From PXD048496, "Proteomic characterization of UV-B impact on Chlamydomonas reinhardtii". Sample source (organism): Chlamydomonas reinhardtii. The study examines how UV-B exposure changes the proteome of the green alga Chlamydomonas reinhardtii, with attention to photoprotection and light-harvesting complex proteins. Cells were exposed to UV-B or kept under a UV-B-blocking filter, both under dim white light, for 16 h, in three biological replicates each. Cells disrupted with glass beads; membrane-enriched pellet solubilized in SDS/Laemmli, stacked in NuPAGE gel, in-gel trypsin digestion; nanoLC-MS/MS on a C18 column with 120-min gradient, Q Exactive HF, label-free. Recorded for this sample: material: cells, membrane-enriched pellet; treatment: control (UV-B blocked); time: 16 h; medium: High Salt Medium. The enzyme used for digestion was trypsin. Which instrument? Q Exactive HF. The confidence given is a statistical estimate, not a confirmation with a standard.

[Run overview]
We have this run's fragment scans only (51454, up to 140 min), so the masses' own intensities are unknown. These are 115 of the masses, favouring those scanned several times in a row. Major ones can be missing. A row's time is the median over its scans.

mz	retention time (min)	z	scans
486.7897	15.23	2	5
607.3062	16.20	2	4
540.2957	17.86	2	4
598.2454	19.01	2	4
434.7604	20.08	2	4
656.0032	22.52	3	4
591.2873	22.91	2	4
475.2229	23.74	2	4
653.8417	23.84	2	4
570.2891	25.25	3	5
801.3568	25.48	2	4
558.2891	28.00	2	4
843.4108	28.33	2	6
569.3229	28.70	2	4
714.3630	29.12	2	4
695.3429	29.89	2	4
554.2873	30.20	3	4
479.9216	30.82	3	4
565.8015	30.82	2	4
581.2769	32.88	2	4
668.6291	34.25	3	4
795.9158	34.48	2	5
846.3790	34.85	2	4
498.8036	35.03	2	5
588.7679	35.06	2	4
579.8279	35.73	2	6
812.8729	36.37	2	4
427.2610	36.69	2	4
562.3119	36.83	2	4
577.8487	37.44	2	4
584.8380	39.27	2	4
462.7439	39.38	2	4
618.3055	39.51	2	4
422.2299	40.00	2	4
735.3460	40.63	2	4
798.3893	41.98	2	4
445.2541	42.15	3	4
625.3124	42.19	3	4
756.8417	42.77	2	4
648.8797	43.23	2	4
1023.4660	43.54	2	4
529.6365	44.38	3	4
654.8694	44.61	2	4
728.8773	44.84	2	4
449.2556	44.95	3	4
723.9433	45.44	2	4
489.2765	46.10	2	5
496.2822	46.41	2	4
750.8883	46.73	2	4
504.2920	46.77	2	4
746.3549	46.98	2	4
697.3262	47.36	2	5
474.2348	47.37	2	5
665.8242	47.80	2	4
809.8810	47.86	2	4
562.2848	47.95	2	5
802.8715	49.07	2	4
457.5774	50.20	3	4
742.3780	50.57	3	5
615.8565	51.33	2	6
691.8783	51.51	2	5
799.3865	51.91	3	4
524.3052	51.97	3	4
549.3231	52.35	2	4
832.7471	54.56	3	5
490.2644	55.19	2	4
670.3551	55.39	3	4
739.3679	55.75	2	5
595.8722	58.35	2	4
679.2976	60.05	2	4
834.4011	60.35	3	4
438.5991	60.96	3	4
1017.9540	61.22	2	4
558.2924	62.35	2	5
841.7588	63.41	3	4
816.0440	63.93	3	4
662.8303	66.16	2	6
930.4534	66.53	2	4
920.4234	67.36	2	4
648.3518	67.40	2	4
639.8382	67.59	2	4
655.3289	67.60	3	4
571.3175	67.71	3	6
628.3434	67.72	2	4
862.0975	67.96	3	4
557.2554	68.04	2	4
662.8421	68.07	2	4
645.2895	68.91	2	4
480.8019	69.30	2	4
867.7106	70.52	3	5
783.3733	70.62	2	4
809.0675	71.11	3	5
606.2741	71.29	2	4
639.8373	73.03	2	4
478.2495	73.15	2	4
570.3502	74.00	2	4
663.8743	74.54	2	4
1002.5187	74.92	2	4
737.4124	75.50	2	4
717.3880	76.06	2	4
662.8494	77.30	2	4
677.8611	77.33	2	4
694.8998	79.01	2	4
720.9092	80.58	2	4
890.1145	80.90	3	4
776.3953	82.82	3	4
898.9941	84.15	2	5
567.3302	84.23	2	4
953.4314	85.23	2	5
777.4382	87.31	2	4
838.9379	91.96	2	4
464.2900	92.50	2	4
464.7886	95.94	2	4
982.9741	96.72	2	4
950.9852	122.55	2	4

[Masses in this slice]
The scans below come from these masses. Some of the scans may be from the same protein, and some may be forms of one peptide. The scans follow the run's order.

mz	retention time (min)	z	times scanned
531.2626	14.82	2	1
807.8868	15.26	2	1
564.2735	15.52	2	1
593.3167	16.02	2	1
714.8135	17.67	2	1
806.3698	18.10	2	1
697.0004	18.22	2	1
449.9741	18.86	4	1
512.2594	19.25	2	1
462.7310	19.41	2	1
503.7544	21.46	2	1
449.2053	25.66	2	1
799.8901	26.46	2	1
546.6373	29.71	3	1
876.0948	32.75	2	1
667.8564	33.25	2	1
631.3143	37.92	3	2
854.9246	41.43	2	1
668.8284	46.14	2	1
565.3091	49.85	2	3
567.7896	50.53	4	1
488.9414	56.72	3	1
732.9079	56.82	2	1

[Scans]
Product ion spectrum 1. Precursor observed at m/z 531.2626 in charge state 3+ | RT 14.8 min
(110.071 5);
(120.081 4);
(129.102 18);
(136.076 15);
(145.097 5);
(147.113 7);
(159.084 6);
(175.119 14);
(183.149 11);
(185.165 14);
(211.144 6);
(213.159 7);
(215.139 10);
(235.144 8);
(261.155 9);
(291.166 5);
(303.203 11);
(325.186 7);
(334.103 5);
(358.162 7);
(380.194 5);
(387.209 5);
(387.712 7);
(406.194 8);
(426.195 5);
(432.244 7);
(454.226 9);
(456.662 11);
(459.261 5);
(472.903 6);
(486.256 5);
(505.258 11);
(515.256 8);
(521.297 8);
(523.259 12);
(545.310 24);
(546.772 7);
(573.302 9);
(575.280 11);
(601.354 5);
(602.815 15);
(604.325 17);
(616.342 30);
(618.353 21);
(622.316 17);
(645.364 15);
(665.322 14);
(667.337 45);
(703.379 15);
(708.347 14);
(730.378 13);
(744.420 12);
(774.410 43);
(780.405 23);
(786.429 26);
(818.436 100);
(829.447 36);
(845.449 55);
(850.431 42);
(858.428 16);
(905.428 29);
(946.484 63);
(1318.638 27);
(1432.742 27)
Plausible peptides:
#1 M(ox)GELAQTAEDIRNK	99%
Source protein: Eukaryotic translation initiation factor 3 subunit C (CHLRE_04g217550v5, A0A2K3DTD5)
Fragment matches:
ion	m/z
y1-H2O	129.102
y1	147.113
y2	261.155
b3	334.103
internal-EDI	358.162
y6++	387.712
b5-CH4SO	454.226
y10++	573.302
y5	645.364
y6	774.410
y7	845.449
y8	946.484

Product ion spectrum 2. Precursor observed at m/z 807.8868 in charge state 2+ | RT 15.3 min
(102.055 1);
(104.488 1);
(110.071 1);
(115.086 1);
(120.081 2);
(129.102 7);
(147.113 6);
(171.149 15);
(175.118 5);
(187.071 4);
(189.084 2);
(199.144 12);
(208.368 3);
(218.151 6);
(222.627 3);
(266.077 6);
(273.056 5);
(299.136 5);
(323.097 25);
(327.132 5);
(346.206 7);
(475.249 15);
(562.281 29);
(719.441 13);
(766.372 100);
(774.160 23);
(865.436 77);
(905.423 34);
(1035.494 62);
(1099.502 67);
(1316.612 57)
Plausible peptides:
#1 VVTSESM(ox)VGFSEQAK	99%
Source protein: Vesicle-fusing ATPase (CHLRE_10g461250v5, A8I175)
Fragment matches:
ion	m/z
E immonium	102.055
F immonium	120.081
y1-H2O	129.102
y1	147.113
a2	171.149
internal-TS	189.084
b2	199.144
y2	218.151
y3	346.206
y4	475.249
y5	562.281
y7	766.372
y8	865.436
y10	1099.502

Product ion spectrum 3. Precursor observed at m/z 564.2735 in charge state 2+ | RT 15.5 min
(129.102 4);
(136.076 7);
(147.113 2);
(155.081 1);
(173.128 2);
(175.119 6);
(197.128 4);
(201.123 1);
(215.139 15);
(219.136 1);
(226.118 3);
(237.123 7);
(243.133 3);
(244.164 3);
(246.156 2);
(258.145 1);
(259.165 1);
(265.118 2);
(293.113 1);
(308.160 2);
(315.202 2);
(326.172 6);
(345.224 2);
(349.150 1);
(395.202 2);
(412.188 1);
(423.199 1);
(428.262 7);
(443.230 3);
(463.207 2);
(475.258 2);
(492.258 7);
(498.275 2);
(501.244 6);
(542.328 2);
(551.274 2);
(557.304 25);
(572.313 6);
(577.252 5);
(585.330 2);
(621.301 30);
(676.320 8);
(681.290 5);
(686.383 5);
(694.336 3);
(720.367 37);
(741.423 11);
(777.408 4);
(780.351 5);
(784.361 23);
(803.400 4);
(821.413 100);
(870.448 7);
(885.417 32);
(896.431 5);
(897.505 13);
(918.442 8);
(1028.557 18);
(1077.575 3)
Plausible peptides:
#1 EITYEM(ox)VAR	99%
Source protein: Eukaryotic translation initiation factor 3 subunit C (CHLRE_04g217550v5, A0A2K3DTD5)
Fragment matches:
ion	m/z
Y immonium	136.076
y1	175.119
a2	215.139
b2	243.133
y2	246.156
b3-H2O	326.172
y3	345.224
y4-CH4SO	428.262
y4	492.258
y5-CH4SO	557.304
y5	621.301
y6-CH4SO	720.367
y6	784.361
y7-CH4SO	821.413
y7	885.417

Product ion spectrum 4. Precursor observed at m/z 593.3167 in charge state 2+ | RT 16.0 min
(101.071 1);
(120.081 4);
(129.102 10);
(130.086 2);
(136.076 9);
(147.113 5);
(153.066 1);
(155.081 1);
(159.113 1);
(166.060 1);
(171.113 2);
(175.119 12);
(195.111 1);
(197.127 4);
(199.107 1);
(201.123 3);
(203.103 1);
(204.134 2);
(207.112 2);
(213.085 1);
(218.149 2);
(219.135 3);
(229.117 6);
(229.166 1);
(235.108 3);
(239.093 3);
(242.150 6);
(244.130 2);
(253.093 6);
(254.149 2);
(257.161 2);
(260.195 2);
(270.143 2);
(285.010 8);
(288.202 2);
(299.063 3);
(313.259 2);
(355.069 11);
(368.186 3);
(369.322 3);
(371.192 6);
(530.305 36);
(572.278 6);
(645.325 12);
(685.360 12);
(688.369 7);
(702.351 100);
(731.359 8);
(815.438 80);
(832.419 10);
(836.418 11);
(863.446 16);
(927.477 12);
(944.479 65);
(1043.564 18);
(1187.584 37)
Plausible peptides:
#1 AAVELGDGGAAVR	99%
Source protein: Uncharacterized protein (CHLRE_03g211409v5, A0A2K3DZV7)
Fragment matches:
ion	m/z
internal-AV	171.113
y1	175.119
internal-VE-CO	201.123
internal-VE	229.117
b3	242.150
y2-NH3	257.161
b4	371.192
y6	530.305
y7	645.325
y8	702.351
y9	815.438
y10	944.479

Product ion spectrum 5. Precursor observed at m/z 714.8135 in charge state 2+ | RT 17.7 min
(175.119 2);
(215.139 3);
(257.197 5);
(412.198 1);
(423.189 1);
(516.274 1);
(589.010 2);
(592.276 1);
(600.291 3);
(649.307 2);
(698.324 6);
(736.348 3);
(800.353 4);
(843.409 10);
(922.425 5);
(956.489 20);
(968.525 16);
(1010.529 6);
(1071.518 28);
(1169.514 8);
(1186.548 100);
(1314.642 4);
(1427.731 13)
Plausible peptides:
#1 ELAEDATFEM(ox)EK	60%
Source protein: Uncharacterized protein (CHLRE_07g325712v5, A8JH29), if the peptide is right
Fragment matches:
ion	m/z
a2	215.139
y3	423.189
y6-CH4SO	736.348
y6	800.353

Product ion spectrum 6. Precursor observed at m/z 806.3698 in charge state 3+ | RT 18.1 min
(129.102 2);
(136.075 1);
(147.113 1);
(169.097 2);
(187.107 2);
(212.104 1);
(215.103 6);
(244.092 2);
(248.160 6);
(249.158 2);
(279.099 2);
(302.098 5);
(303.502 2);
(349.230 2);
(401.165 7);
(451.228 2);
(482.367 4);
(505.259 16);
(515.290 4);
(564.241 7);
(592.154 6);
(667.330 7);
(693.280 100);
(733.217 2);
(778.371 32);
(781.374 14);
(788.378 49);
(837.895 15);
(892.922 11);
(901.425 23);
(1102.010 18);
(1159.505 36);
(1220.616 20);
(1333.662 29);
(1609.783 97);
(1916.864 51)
Plausible peptides:
#1 VDEGVDQLEERTEQ(deam)PADGAETK	75%
Source protein: Eukaryotic translation initiation factor 3 subunit C (CHLRE_04g217550v5, A0A2K3DTD5), if the peptide is right
Fragment matches:
ion	m/z
y1-H2O	129.102
y1	147.113
a2	187.107
b2	215.103
internal-ADG	244.092
y2	248.160
internal-DEG	302.098
b4	401.165
y5	505.259
y8	788.378
y15++	837.895
y16-H2O++	892.922
y20++	1102.010
y21++	1159.505

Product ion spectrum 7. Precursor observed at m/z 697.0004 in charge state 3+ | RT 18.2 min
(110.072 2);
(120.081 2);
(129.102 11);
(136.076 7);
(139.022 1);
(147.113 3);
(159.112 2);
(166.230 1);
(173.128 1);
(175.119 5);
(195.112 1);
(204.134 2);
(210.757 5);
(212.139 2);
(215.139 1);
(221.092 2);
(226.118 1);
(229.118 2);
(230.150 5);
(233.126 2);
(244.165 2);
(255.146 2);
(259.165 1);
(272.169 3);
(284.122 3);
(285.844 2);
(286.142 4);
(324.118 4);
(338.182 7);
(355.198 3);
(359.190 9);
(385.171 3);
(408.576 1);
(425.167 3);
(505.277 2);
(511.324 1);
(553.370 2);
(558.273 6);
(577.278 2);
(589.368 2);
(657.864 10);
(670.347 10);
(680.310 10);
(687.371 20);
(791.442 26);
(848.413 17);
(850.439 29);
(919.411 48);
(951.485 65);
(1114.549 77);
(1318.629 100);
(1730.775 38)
Plausible peptides:
#1 TKEPDAEGFYTYTRPEGK	99%
Source protein: PsbP C-terminal domain-containing protein (CHLRE_03g198950v5, A8IXU9)
Fragment matches:
ion	m/z
F immonium	120.081
y1-H2O	129.102
Y immonium	136.076
y1	147.113
y2	204.134
b2-H2O	212.139
b2	230.150
internal-PDA	284.122
b5++	286.142
internal-KEP	355.198
b3	359.190
y6-NH3	670.347
y6	687.371
y7	850.439
y8	951.485
y9	1114.549
y11	1318.629
y15	1730.775

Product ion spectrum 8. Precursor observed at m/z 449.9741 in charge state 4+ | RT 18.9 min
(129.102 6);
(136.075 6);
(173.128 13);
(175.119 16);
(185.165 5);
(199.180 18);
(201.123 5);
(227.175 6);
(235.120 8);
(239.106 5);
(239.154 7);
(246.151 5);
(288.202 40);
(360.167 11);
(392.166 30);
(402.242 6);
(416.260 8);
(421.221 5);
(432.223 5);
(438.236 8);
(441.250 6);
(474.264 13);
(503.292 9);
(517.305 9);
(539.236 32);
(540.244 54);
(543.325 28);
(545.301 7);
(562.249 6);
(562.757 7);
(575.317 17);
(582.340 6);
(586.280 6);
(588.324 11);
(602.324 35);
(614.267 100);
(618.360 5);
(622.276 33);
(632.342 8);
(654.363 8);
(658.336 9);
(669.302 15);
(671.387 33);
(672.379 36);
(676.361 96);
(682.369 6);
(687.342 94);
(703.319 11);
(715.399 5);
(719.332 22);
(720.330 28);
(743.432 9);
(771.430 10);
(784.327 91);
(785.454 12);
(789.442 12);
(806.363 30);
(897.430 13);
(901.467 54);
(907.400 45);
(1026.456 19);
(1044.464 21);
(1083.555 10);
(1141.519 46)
Plausible peptides:
#1 SLQVIDPHTHEYMAR	99%
Source protein: Eukaryotic translation initiation factor 3 subunit C (CHLRE_04g217550v5, A0A2K3DTD5)
Fragment matches:
ion	m/z
Y immonium	136.075
a2	173.128
y1	175.119
b2	201.123
y3-NH3	360.167
y5	669.302
y6	806.363
y7	907.400
y8-H2O	1026.456
y8	1044.464
y9	1141.519

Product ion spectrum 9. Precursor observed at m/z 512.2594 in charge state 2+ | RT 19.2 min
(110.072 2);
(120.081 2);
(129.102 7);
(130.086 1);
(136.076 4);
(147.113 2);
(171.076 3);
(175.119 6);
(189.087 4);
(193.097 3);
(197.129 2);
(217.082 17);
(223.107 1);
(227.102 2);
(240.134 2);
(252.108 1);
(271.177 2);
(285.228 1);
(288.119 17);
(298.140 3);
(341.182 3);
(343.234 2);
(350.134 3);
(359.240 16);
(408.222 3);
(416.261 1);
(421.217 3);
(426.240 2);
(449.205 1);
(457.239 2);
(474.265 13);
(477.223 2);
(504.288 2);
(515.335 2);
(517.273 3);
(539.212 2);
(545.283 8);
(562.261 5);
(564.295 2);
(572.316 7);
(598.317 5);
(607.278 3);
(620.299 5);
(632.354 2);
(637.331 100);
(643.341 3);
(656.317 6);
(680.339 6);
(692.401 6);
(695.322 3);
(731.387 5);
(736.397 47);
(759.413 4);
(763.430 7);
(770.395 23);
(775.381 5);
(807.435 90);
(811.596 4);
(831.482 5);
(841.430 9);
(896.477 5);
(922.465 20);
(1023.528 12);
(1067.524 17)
Plausible peptides:
#1 TDAVYDAIR	99%
Source protein: Eukaryotic translation initiation factor 3 subunit C (CHLRE_04g217550v5, A0A2K3DTD5)
Fragment matches:
ion	m/z
Y immonium	136.076
y1	175.119
a2	189.087
b2	217.082
y2-NH3	271.177
b3	288.119
internal-YDA	350.134
y3	359.240
internal-DAVY	449.205
y4-NH3	457.239
y4	474.265
y5-NH3	620.299
y5	637.331
y6	736.397
y7	807.435
y8	922.465

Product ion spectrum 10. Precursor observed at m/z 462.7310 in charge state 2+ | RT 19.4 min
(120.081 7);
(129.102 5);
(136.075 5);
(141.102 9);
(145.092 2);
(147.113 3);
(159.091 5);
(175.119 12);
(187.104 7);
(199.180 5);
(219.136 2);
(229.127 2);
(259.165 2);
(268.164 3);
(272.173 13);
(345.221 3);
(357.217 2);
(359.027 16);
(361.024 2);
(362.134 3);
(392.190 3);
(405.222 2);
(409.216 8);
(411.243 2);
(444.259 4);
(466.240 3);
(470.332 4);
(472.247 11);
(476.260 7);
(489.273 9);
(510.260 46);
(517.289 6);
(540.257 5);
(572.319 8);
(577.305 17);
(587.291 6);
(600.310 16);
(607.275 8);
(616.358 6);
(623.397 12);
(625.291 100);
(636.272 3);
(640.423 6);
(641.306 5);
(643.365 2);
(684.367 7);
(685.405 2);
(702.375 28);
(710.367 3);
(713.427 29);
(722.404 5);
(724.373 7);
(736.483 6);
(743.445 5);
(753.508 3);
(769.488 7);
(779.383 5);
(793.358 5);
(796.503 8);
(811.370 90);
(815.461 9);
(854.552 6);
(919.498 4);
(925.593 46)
Plausible peptides:
#1 IWDTYAR	99%
Source protein: Eukaryotic translation initiation factor 3 subunit C (CHLRE_04g217550v5, A0A2K3DTD5)
Fragment matches:
ion	m/z
Y immonium	136.075
W immonium	159.091
y1	175.119
y2-NH3	229.127
a2	272.173
y3-NH3	392.190
y3	409.216
y4	510.260
y5-H2O	607.275
y5	625.291
y6-H2O	793.358
y6	811.370

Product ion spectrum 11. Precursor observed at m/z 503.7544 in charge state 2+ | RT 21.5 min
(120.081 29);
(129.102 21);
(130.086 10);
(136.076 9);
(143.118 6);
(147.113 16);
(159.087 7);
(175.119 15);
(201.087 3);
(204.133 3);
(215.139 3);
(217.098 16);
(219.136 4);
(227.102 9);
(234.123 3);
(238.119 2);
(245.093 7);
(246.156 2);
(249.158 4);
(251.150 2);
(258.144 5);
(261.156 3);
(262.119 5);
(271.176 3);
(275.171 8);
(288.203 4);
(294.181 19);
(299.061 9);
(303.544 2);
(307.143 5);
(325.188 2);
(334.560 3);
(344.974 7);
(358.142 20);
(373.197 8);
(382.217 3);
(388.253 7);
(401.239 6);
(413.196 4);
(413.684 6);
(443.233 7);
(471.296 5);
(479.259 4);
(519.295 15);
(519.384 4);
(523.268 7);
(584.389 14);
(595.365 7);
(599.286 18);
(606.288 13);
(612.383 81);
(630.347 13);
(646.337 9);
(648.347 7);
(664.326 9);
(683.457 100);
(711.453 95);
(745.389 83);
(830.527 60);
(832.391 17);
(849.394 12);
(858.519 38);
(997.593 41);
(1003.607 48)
Plausible peptides:
#1 FNPEMLQK	99%
Source protein: Uncharacterized protein (CHLRE_03g171100v5, A0A2K3DX26)
Fragment matches:
ion	m/z
F immonium	120.081
y1-H2O	129.102
y1-NH3	130.086
y1	147.113
a2	234.123
b2-NH3	245.093
y2-NH3	258.144
b2	262.119
y2	275.171
internal-PEM	358.142
y6++	373.197
y3	388.253
y4	519.295
internal-PEMLQ	599.286
y5	648.347
y6	745.389

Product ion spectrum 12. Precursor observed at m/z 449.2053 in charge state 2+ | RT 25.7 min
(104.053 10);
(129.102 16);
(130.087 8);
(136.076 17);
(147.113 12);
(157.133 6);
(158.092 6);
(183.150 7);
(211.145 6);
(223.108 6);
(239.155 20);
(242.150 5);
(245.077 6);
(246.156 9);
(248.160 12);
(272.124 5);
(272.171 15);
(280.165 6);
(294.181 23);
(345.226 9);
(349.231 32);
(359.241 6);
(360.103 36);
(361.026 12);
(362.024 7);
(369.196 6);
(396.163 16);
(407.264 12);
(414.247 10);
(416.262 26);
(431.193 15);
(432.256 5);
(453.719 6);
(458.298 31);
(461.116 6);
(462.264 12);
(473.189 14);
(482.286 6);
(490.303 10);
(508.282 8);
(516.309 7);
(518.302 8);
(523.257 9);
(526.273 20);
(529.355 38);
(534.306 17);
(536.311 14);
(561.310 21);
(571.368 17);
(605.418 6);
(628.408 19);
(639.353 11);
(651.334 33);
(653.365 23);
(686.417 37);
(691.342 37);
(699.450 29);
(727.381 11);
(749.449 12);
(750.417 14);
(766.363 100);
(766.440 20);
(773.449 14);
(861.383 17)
Plausible peptides:
#1 MDDELFK	99%
Source protein: Eukaryotic translation initiation factor 3 subunit C (CHLRE_04g217550v5, A0A2K3DTD5)
Fragment matches:
ion	m/z
M immonium	104.053
y1-H2O	129.102
y1-NH3	130.087
y1	147.113
y2	294.181
internal-DDE	360.103
y3	407.264
internal-DDEL	473.189
y4-H2O	518.302
y4	536.311
y5	651.334
y6	766.363

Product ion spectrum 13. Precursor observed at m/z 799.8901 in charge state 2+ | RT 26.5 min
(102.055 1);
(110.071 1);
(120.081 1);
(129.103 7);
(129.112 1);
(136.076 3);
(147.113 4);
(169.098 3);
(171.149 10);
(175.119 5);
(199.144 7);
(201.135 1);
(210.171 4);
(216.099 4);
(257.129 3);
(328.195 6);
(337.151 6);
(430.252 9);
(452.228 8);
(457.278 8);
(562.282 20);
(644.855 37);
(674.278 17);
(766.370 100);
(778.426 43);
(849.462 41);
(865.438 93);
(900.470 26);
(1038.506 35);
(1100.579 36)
Compared with scan 2, this peptide measures about 15.99 Da lighter. Shared peaks include that scan's b2, y1, y5, y7 and y8.
Plausible peptides:
#1 VVTSESMVGFSEQAK	90%
Source protein: Vesicle-fusing ATPase (CHLRE_10g461250v5, A8I175)
Fragment matches:
ion	m/z
E immonium	102.055
F immonium	120.081
y1-H2O	129.103
y1	147.113
a2	171.149
b2	199.144
y3-H2O	328.195
y5	562.282
y7	766.370
y8	865.438

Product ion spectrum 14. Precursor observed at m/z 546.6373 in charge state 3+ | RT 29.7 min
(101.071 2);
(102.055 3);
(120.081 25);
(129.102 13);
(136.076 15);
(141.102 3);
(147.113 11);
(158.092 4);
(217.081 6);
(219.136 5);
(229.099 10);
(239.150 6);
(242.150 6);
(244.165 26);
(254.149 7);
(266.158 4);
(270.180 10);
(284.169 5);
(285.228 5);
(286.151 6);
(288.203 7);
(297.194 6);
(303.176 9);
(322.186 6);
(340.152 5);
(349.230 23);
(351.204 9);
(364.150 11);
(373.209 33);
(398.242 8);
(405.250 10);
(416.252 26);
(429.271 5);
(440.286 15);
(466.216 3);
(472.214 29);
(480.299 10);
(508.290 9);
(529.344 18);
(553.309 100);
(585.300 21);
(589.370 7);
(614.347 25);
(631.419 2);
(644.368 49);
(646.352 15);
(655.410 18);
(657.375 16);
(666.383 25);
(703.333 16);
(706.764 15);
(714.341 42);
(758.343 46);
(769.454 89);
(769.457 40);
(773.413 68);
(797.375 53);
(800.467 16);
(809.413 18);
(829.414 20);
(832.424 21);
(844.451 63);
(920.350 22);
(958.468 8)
Plausible peptides:
#1 VRPAELQAEDLIQR	99%
Source protein: Vesicle-fusing ATPase (CHLRE_10g461250v5, A8I175)
Fragment matches:
ion	m/z
Q immonium	101.071
E immonium	102.055
b2-NH3++	120.081
y1-NH3	158.092
b2-NH3	239.150
y2-NH3	286.151
y2	303.176
y4	529.344
b5	553.309
y5	644.368
b6	666.383
y6	773.413
y7	844.451

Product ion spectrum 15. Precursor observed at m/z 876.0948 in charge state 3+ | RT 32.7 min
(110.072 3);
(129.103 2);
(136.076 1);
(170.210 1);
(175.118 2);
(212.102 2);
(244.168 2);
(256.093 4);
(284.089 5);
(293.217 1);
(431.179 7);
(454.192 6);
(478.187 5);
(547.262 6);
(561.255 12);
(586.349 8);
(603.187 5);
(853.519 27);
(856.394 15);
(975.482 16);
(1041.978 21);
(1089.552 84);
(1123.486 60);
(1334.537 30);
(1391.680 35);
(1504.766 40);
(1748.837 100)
Plausible peptides:
#1 LFHQQSDQHLSSQPDPYTVLER isolated at M+1	60%
Source protein: V-type proton ATPase subunit H (CHLRE_01g027800v5, A8HQ97), if the peptide is right
Fragment matches:
ion	m/z
H immonium	110.072
Y immonium	136.076
y1	175.118
b9++	561.255
b7	856.394
y8-NH3	975.482
y18-NH3++	1041.978
y9	1089.552
y12	1391.680
y13	1504.766

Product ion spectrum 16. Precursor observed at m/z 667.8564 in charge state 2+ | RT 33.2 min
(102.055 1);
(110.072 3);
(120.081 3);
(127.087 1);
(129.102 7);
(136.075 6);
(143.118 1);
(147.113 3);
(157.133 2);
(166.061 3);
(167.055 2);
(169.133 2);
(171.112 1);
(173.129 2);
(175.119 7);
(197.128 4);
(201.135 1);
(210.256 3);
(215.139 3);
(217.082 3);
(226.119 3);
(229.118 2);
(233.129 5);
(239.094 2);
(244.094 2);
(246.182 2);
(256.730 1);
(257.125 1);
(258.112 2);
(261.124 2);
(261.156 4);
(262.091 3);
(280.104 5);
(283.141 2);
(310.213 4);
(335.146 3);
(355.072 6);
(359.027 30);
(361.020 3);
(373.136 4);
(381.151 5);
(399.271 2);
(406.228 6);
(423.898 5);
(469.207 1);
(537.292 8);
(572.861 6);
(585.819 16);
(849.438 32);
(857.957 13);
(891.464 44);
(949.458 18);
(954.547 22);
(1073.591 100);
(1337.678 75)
Plausible peptides:
#1 (fo)-HNTPLLEQLNK	40%
Source protein: Eukaryotic translation initiation factor 3 subunit C (CHLRE_04g217550v5, A0A2K3DTD5), if the peptide is right
Fragment matches:
ion	m/z
E immonium	102.055
H immonium	110.072
y1-H2O	129.102
y1	147.113
b1	166.061
y2	261.156
b2-H2O	262.091
b2	280.104
b3	381.151

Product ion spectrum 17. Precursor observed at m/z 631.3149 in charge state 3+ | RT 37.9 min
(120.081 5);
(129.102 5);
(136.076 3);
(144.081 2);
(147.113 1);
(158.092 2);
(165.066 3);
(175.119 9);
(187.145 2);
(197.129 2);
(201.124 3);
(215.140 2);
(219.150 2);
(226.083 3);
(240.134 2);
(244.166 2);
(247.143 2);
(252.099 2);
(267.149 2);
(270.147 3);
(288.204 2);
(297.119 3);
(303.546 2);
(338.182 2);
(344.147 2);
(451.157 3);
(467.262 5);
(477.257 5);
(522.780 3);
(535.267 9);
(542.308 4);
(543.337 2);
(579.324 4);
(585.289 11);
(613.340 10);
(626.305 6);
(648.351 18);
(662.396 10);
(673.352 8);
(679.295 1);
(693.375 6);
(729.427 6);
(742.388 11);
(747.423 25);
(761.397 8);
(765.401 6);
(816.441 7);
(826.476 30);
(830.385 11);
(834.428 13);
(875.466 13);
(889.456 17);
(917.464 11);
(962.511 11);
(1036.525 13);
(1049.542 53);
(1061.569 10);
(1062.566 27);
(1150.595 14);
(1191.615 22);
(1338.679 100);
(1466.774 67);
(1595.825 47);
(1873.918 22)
Plausible peptides:
#1 (pyro)-QNAEKFEERDFQVLR	99%
Source protein: V-type proton ATPase subunit H (CHLRE_01g027800v5, A8HQ97)
Fragment matches:
ion	m/z
F immonium	120.081
y1-NH3	158.092
y1	175.119
b2	226.083
y2	288.204
b3	297.119
y7++	467.262
y8-H2O++	522.780
y5	662.396
y8	1062.566
y9	1191.615
y10	1338.679
y11	1466.774
y12	1595.825

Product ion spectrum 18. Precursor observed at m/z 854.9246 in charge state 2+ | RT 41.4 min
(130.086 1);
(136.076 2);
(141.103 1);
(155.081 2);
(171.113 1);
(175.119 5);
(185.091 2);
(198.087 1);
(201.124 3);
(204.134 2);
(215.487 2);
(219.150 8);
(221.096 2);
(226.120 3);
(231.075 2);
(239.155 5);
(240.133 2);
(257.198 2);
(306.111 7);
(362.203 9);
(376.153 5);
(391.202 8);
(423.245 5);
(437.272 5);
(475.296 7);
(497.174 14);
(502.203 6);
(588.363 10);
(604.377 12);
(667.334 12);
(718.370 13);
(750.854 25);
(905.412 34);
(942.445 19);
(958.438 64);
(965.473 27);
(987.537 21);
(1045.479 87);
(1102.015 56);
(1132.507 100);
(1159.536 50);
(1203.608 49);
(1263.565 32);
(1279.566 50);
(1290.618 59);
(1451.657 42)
Plausible peptides:
#1 M(ox)TGISDTEAAQLIASGK	90%
Source protein: Phosphate acetyltransferase (CHLRE_17g699000v5, A0A2K3CNT9)
Fragment matches:
ion	m/z
y1-NH3	130.086
b2-CH4SO	185.091
y2	204.134
a2	221.096
b2-H2O	231.075
b3	306.111
y4	362.203
y5	475.296
y6	588.363
y10	987.537
y12	1203.608

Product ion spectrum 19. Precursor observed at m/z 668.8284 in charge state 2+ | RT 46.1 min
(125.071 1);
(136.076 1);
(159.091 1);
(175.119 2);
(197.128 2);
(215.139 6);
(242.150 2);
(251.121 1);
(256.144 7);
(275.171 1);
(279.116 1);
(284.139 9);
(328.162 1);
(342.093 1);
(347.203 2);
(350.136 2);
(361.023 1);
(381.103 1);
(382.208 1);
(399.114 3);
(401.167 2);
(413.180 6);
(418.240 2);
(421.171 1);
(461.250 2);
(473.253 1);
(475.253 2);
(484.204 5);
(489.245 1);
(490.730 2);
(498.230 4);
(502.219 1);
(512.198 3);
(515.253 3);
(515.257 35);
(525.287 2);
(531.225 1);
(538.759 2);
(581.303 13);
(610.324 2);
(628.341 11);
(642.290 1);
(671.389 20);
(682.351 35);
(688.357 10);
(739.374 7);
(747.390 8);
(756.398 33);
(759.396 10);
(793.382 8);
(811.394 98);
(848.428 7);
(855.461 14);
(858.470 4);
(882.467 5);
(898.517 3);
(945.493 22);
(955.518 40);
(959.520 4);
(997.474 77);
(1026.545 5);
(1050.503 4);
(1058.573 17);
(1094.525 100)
Plausible peptides:
#1 EIPWETYATAR	99%
Source protein: V-type proton ATPase subunit H (CHLRE_01g027800v5, A8HQ97)
Fragment matches:
ion	m/z
Y immonium	136.076
W immonium	159.091
y1	175.119
a2	215.139
internal-PW-CO	256.144
internal-PW	284.139
y3	347.203
internal-PWE	413.180
y4	418.240
y8-NH3++	490.730
y9-H2O++	538.759
y5	581.303
y6	682.351
y7-H2O	793.382
y7	811.394
y8	997.474
y9	1094.525
Likely also present: AELQLAGGAAVAPVAGGVEAAGK, 3+, precursor 669.70. Ions: y3 275.171, y5 475.253, y8 688.357, y9 759.396, y10 858.470, b10 882.467, y11 955.518

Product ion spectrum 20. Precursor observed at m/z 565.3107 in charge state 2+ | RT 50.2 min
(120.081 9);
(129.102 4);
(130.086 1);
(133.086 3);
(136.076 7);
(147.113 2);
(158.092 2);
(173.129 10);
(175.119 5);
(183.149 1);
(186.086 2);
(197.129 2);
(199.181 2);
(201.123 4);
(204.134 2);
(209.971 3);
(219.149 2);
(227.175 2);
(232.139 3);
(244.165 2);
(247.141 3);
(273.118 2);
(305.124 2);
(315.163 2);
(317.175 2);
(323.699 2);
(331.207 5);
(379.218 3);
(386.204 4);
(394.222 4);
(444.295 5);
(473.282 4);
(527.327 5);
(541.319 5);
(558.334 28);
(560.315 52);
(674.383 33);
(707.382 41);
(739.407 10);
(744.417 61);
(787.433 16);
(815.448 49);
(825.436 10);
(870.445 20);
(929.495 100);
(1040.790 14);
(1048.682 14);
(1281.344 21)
Plausible peptides:
#1 SLNAWNLVGR	99%
Source protein: Eukaryotic translation initiation factor 3 subunit C (CHLRE_04g217550v5, A0A2K3DTD5)
Fragment matches:
ion	m/z
y1-NH3	158.092
a2	173.129
y1	175.119
internal-NA	186.086
b2	201.123
y2	232.139
b3	315.163
y3	331.207
b4	386.204
y4	444.295
y5-NH3	541.319
y5	558.334
y6	744.417
y7	815.448
y8	929.495

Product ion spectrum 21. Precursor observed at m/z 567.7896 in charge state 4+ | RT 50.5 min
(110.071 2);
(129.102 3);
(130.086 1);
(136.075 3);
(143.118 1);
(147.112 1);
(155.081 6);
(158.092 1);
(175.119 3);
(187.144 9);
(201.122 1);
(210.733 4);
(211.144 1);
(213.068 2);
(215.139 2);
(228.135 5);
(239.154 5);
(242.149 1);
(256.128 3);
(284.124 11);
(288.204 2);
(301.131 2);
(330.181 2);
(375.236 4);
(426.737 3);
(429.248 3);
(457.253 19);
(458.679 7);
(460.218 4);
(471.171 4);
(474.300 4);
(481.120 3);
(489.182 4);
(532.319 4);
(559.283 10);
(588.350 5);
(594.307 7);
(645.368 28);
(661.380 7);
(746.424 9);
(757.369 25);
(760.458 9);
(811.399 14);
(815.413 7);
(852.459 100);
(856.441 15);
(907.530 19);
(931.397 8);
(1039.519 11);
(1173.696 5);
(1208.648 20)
Plausible peptides:
#1 TLAVGC(cam)HDLGQFIVYHPQGR	90%
Source protein: V-type proton ATPase subunit H (CHLRE_01g027800v5, A8HQ97)
Fragment matches:
ion	m/z
H immonium	110.071
Y immonium	136.075
y1-NH3	158.092
y1	175.119
a2	187.144
b2	215.139
internal-AVG	228.135
y4	457.253
y5	594.307
y6	757.369
y7	856.441

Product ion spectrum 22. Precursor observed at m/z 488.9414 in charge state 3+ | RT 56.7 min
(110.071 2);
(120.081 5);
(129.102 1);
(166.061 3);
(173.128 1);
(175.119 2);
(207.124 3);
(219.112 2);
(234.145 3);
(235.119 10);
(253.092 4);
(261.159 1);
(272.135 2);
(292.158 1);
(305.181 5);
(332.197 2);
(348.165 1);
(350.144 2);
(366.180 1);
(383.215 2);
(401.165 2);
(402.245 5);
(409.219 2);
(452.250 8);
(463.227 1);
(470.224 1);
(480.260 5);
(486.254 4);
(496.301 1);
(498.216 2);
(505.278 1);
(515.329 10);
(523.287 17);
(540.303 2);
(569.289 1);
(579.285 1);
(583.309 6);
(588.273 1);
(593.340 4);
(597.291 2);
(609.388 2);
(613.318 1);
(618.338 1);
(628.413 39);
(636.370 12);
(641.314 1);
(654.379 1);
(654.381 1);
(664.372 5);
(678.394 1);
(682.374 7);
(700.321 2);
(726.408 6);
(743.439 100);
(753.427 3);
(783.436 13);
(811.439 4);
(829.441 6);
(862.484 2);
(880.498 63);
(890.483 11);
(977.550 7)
Plausible peptides:
#1 LKDEPVFLAFASK	99%
Source protein: Eukaryotic translation initiation factor 3 subunit C (CHLRE_04g217550v5, A0A2K3DTD5)
Fragment matches:
ion	m/z
F immonium	120.081
y1-H2O	129.102
y2	234.145
b4-NH3++	235.119
b5++	292.158
y3	305.181
internal-FLA	332.197
y7-H2O++	383.215
y4	452.250
internal-KDEP	470.224
b4	486.254
y5-H2O	505.278
y5	523.287
b5	583.309
y6	636.370
a6	654.381
b6-H2O	664.372
b6	682.374
y7	783.436
b7-H2O	811.439
b7	829.441

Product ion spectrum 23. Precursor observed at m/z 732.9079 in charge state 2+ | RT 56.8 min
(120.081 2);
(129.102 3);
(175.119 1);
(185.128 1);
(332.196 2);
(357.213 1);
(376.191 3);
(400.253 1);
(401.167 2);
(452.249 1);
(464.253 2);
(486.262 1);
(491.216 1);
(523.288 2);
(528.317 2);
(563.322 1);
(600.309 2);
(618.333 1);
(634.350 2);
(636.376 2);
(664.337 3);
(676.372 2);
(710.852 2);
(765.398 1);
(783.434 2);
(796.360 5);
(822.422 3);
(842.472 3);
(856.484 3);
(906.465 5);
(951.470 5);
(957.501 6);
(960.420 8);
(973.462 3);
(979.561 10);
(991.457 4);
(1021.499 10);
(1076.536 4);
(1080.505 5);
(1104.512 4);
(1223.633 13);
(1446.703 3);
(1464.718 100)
Same neutral mass as scan 22, at another charge and at about the same time. Recurring here: that scan's b4, y4, y5, y6 and y7.
Plausible peptides:
#1 LKDEPVFLAFASK	99%
Source protein: Eukaryotic translation initiation factor 3 subunit C (CHLRE_04g217550v5, A0A2K3DTD5)
Fragment matches:
ion	m/z
F immonium	120.081
y1-H2O	129.102
b3	357.213
y4	452.249
b4	486.262
y5	523.288
y6	636.376
y12++	676.372
y7	783.434
y9	979.561
y11	1223.633
Likely also present: IAFLDGNTAVM(ox)LGK, 2+, precursor 733.39. Ions: b2 185.128, b3 332.196, y4 464.253, y5 563.322, y10 1021.499

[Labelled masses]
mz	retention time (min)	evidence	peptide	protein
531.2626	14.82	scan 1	M(ox)GELAQTAEDIRNK	Eukaryotic translation initiation factor 3 subunit C (A0A2K3DTD5)
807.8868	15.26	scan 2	VVTSESM(ox)VGFSEQAK	Vesicle-fusing ATPase (A8I175)
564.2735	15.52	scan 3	EITYEM(ox)VAR	Eukaryotic translation initiation factor 3 subunit C (A0A2K3DTD5)
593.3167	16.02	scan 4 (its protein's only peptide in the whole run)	AAVELGDGGAAVR	Uncharacterized protein (A0A2K3DZV7) (rests on one peptide)
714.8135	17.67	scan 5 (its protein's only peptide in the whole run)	ELAEDATFEM(ox)EK (uncertain)	Uncharacterized protein (A8JH29), if the peptide is right (rests on one peptide)
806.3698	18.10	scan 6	VDEGVDQLEERTEQ(deam)PADGAETK (uncertain)	Eukaryotic translation initiation factor 3 subunit C (A0A2K3DTD5), if the peptide is right
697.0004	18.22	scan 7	TKEPDAEGFYTYTRPEGK	PsbP C-terminal domain-containing protein (A8IXU9)
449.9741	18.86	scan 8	SLQVIDPHTHEYMAR	Eukaryotic translation initiation factor 3 subunit C (A0A2K3DTD5)
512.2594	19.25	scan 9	TDAVYDAIR	Eukaryotic translation initiation factor 3 subunit C (A0A2K3DTD5)
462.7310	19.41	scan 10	IWDTYAR	Eukaryotic translation initiation factor 3 subunit C (A0A2K3DTD5)
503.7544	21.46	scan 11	FNPEMLQK	Uncharacterized protein (A0A2K3DX26)
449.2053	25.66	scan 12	MDDELFK	Eukaryotic translation initiation factor 3 subunit C (A0A2K3DTD5)
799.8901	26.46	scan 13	VVTSESMVGFSEQAK	Vesicle-fusing ATPase (A8I175)
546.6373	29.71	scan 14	VRPAELQAEDLIQR	Vesicle-fusing ATPase (A8I175)
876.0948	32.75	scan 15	LFHQQSDQHLSSQPDPYTVLER isolated at M+1 (uncertain)	V-type proton ATPase subunit H (A8HQ97), if the peptide is right
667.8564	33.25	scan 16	(fo)-HNTPLLEQLNK (only a guess)	Eukaryotic translation initiation factor 3 subunit C (A0A2K3DTD5), if the peptide is right
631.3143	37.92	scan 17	(pyro)-QNAEKFEERDFQVLR	V-type proton ATPase subunit H (A8HQ97)
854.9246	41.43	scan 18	M(ox)TGISDTEAAQLIASGK	Phosphate acetyltransferase (A0A2K3CNT9)
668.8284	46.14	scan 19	EIPWETYATAR	V-type proton ATPase subunit H (A8HQ97)
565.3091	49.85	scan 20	SLNAWNLVGR	Eukaryotic translation initiation factor 3 subunit C (A0A2K3DTD5)
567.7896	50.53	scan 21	TLAVGC(cam)HDLGQFIVYHPQGR	V-type proton ATPase subunit H (A8HQ97)
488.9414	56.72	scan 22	LKDEPVFLAFASK	Eukaryotic translation initiation factor 3 subunit C (A0A2K3DTD5)
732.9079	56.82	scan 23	LKDEPVFLAFASK	Eukaryotic translation initiation factor 3 subunit C (A0A2K3DTD5)

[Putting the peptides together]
- Scans 1, 3, 8, 9, 10, 12, 20, 22 and 23: 8 peptides of Eukaryotic translation initiation factor 3 subunit C (CHLRE_04g217550v5, A0A2K3DTD5). These scans cover residues 88-101, 242-250, 368-402, 431-439, 666-672 and 707-716 of its 1198 residues. Scans 6 and 16 may belong here too.
- Scans 2, 13 and 14: 2 peptides of Vesicle-fusing ATPase (CHLRE_10g461250v5, A8I175). These scans cover residues 99-112 and 546-560 of its 719 residues.
- Scans 17, 19 and 21: 3 peptides of V-type proton ATPase subunit H (CHLRE_01g027800v5, A8HQ97). These scans cover residues 25-35, 370-384 and 398-417 of its 463 residues. Scan 15 may belong here too.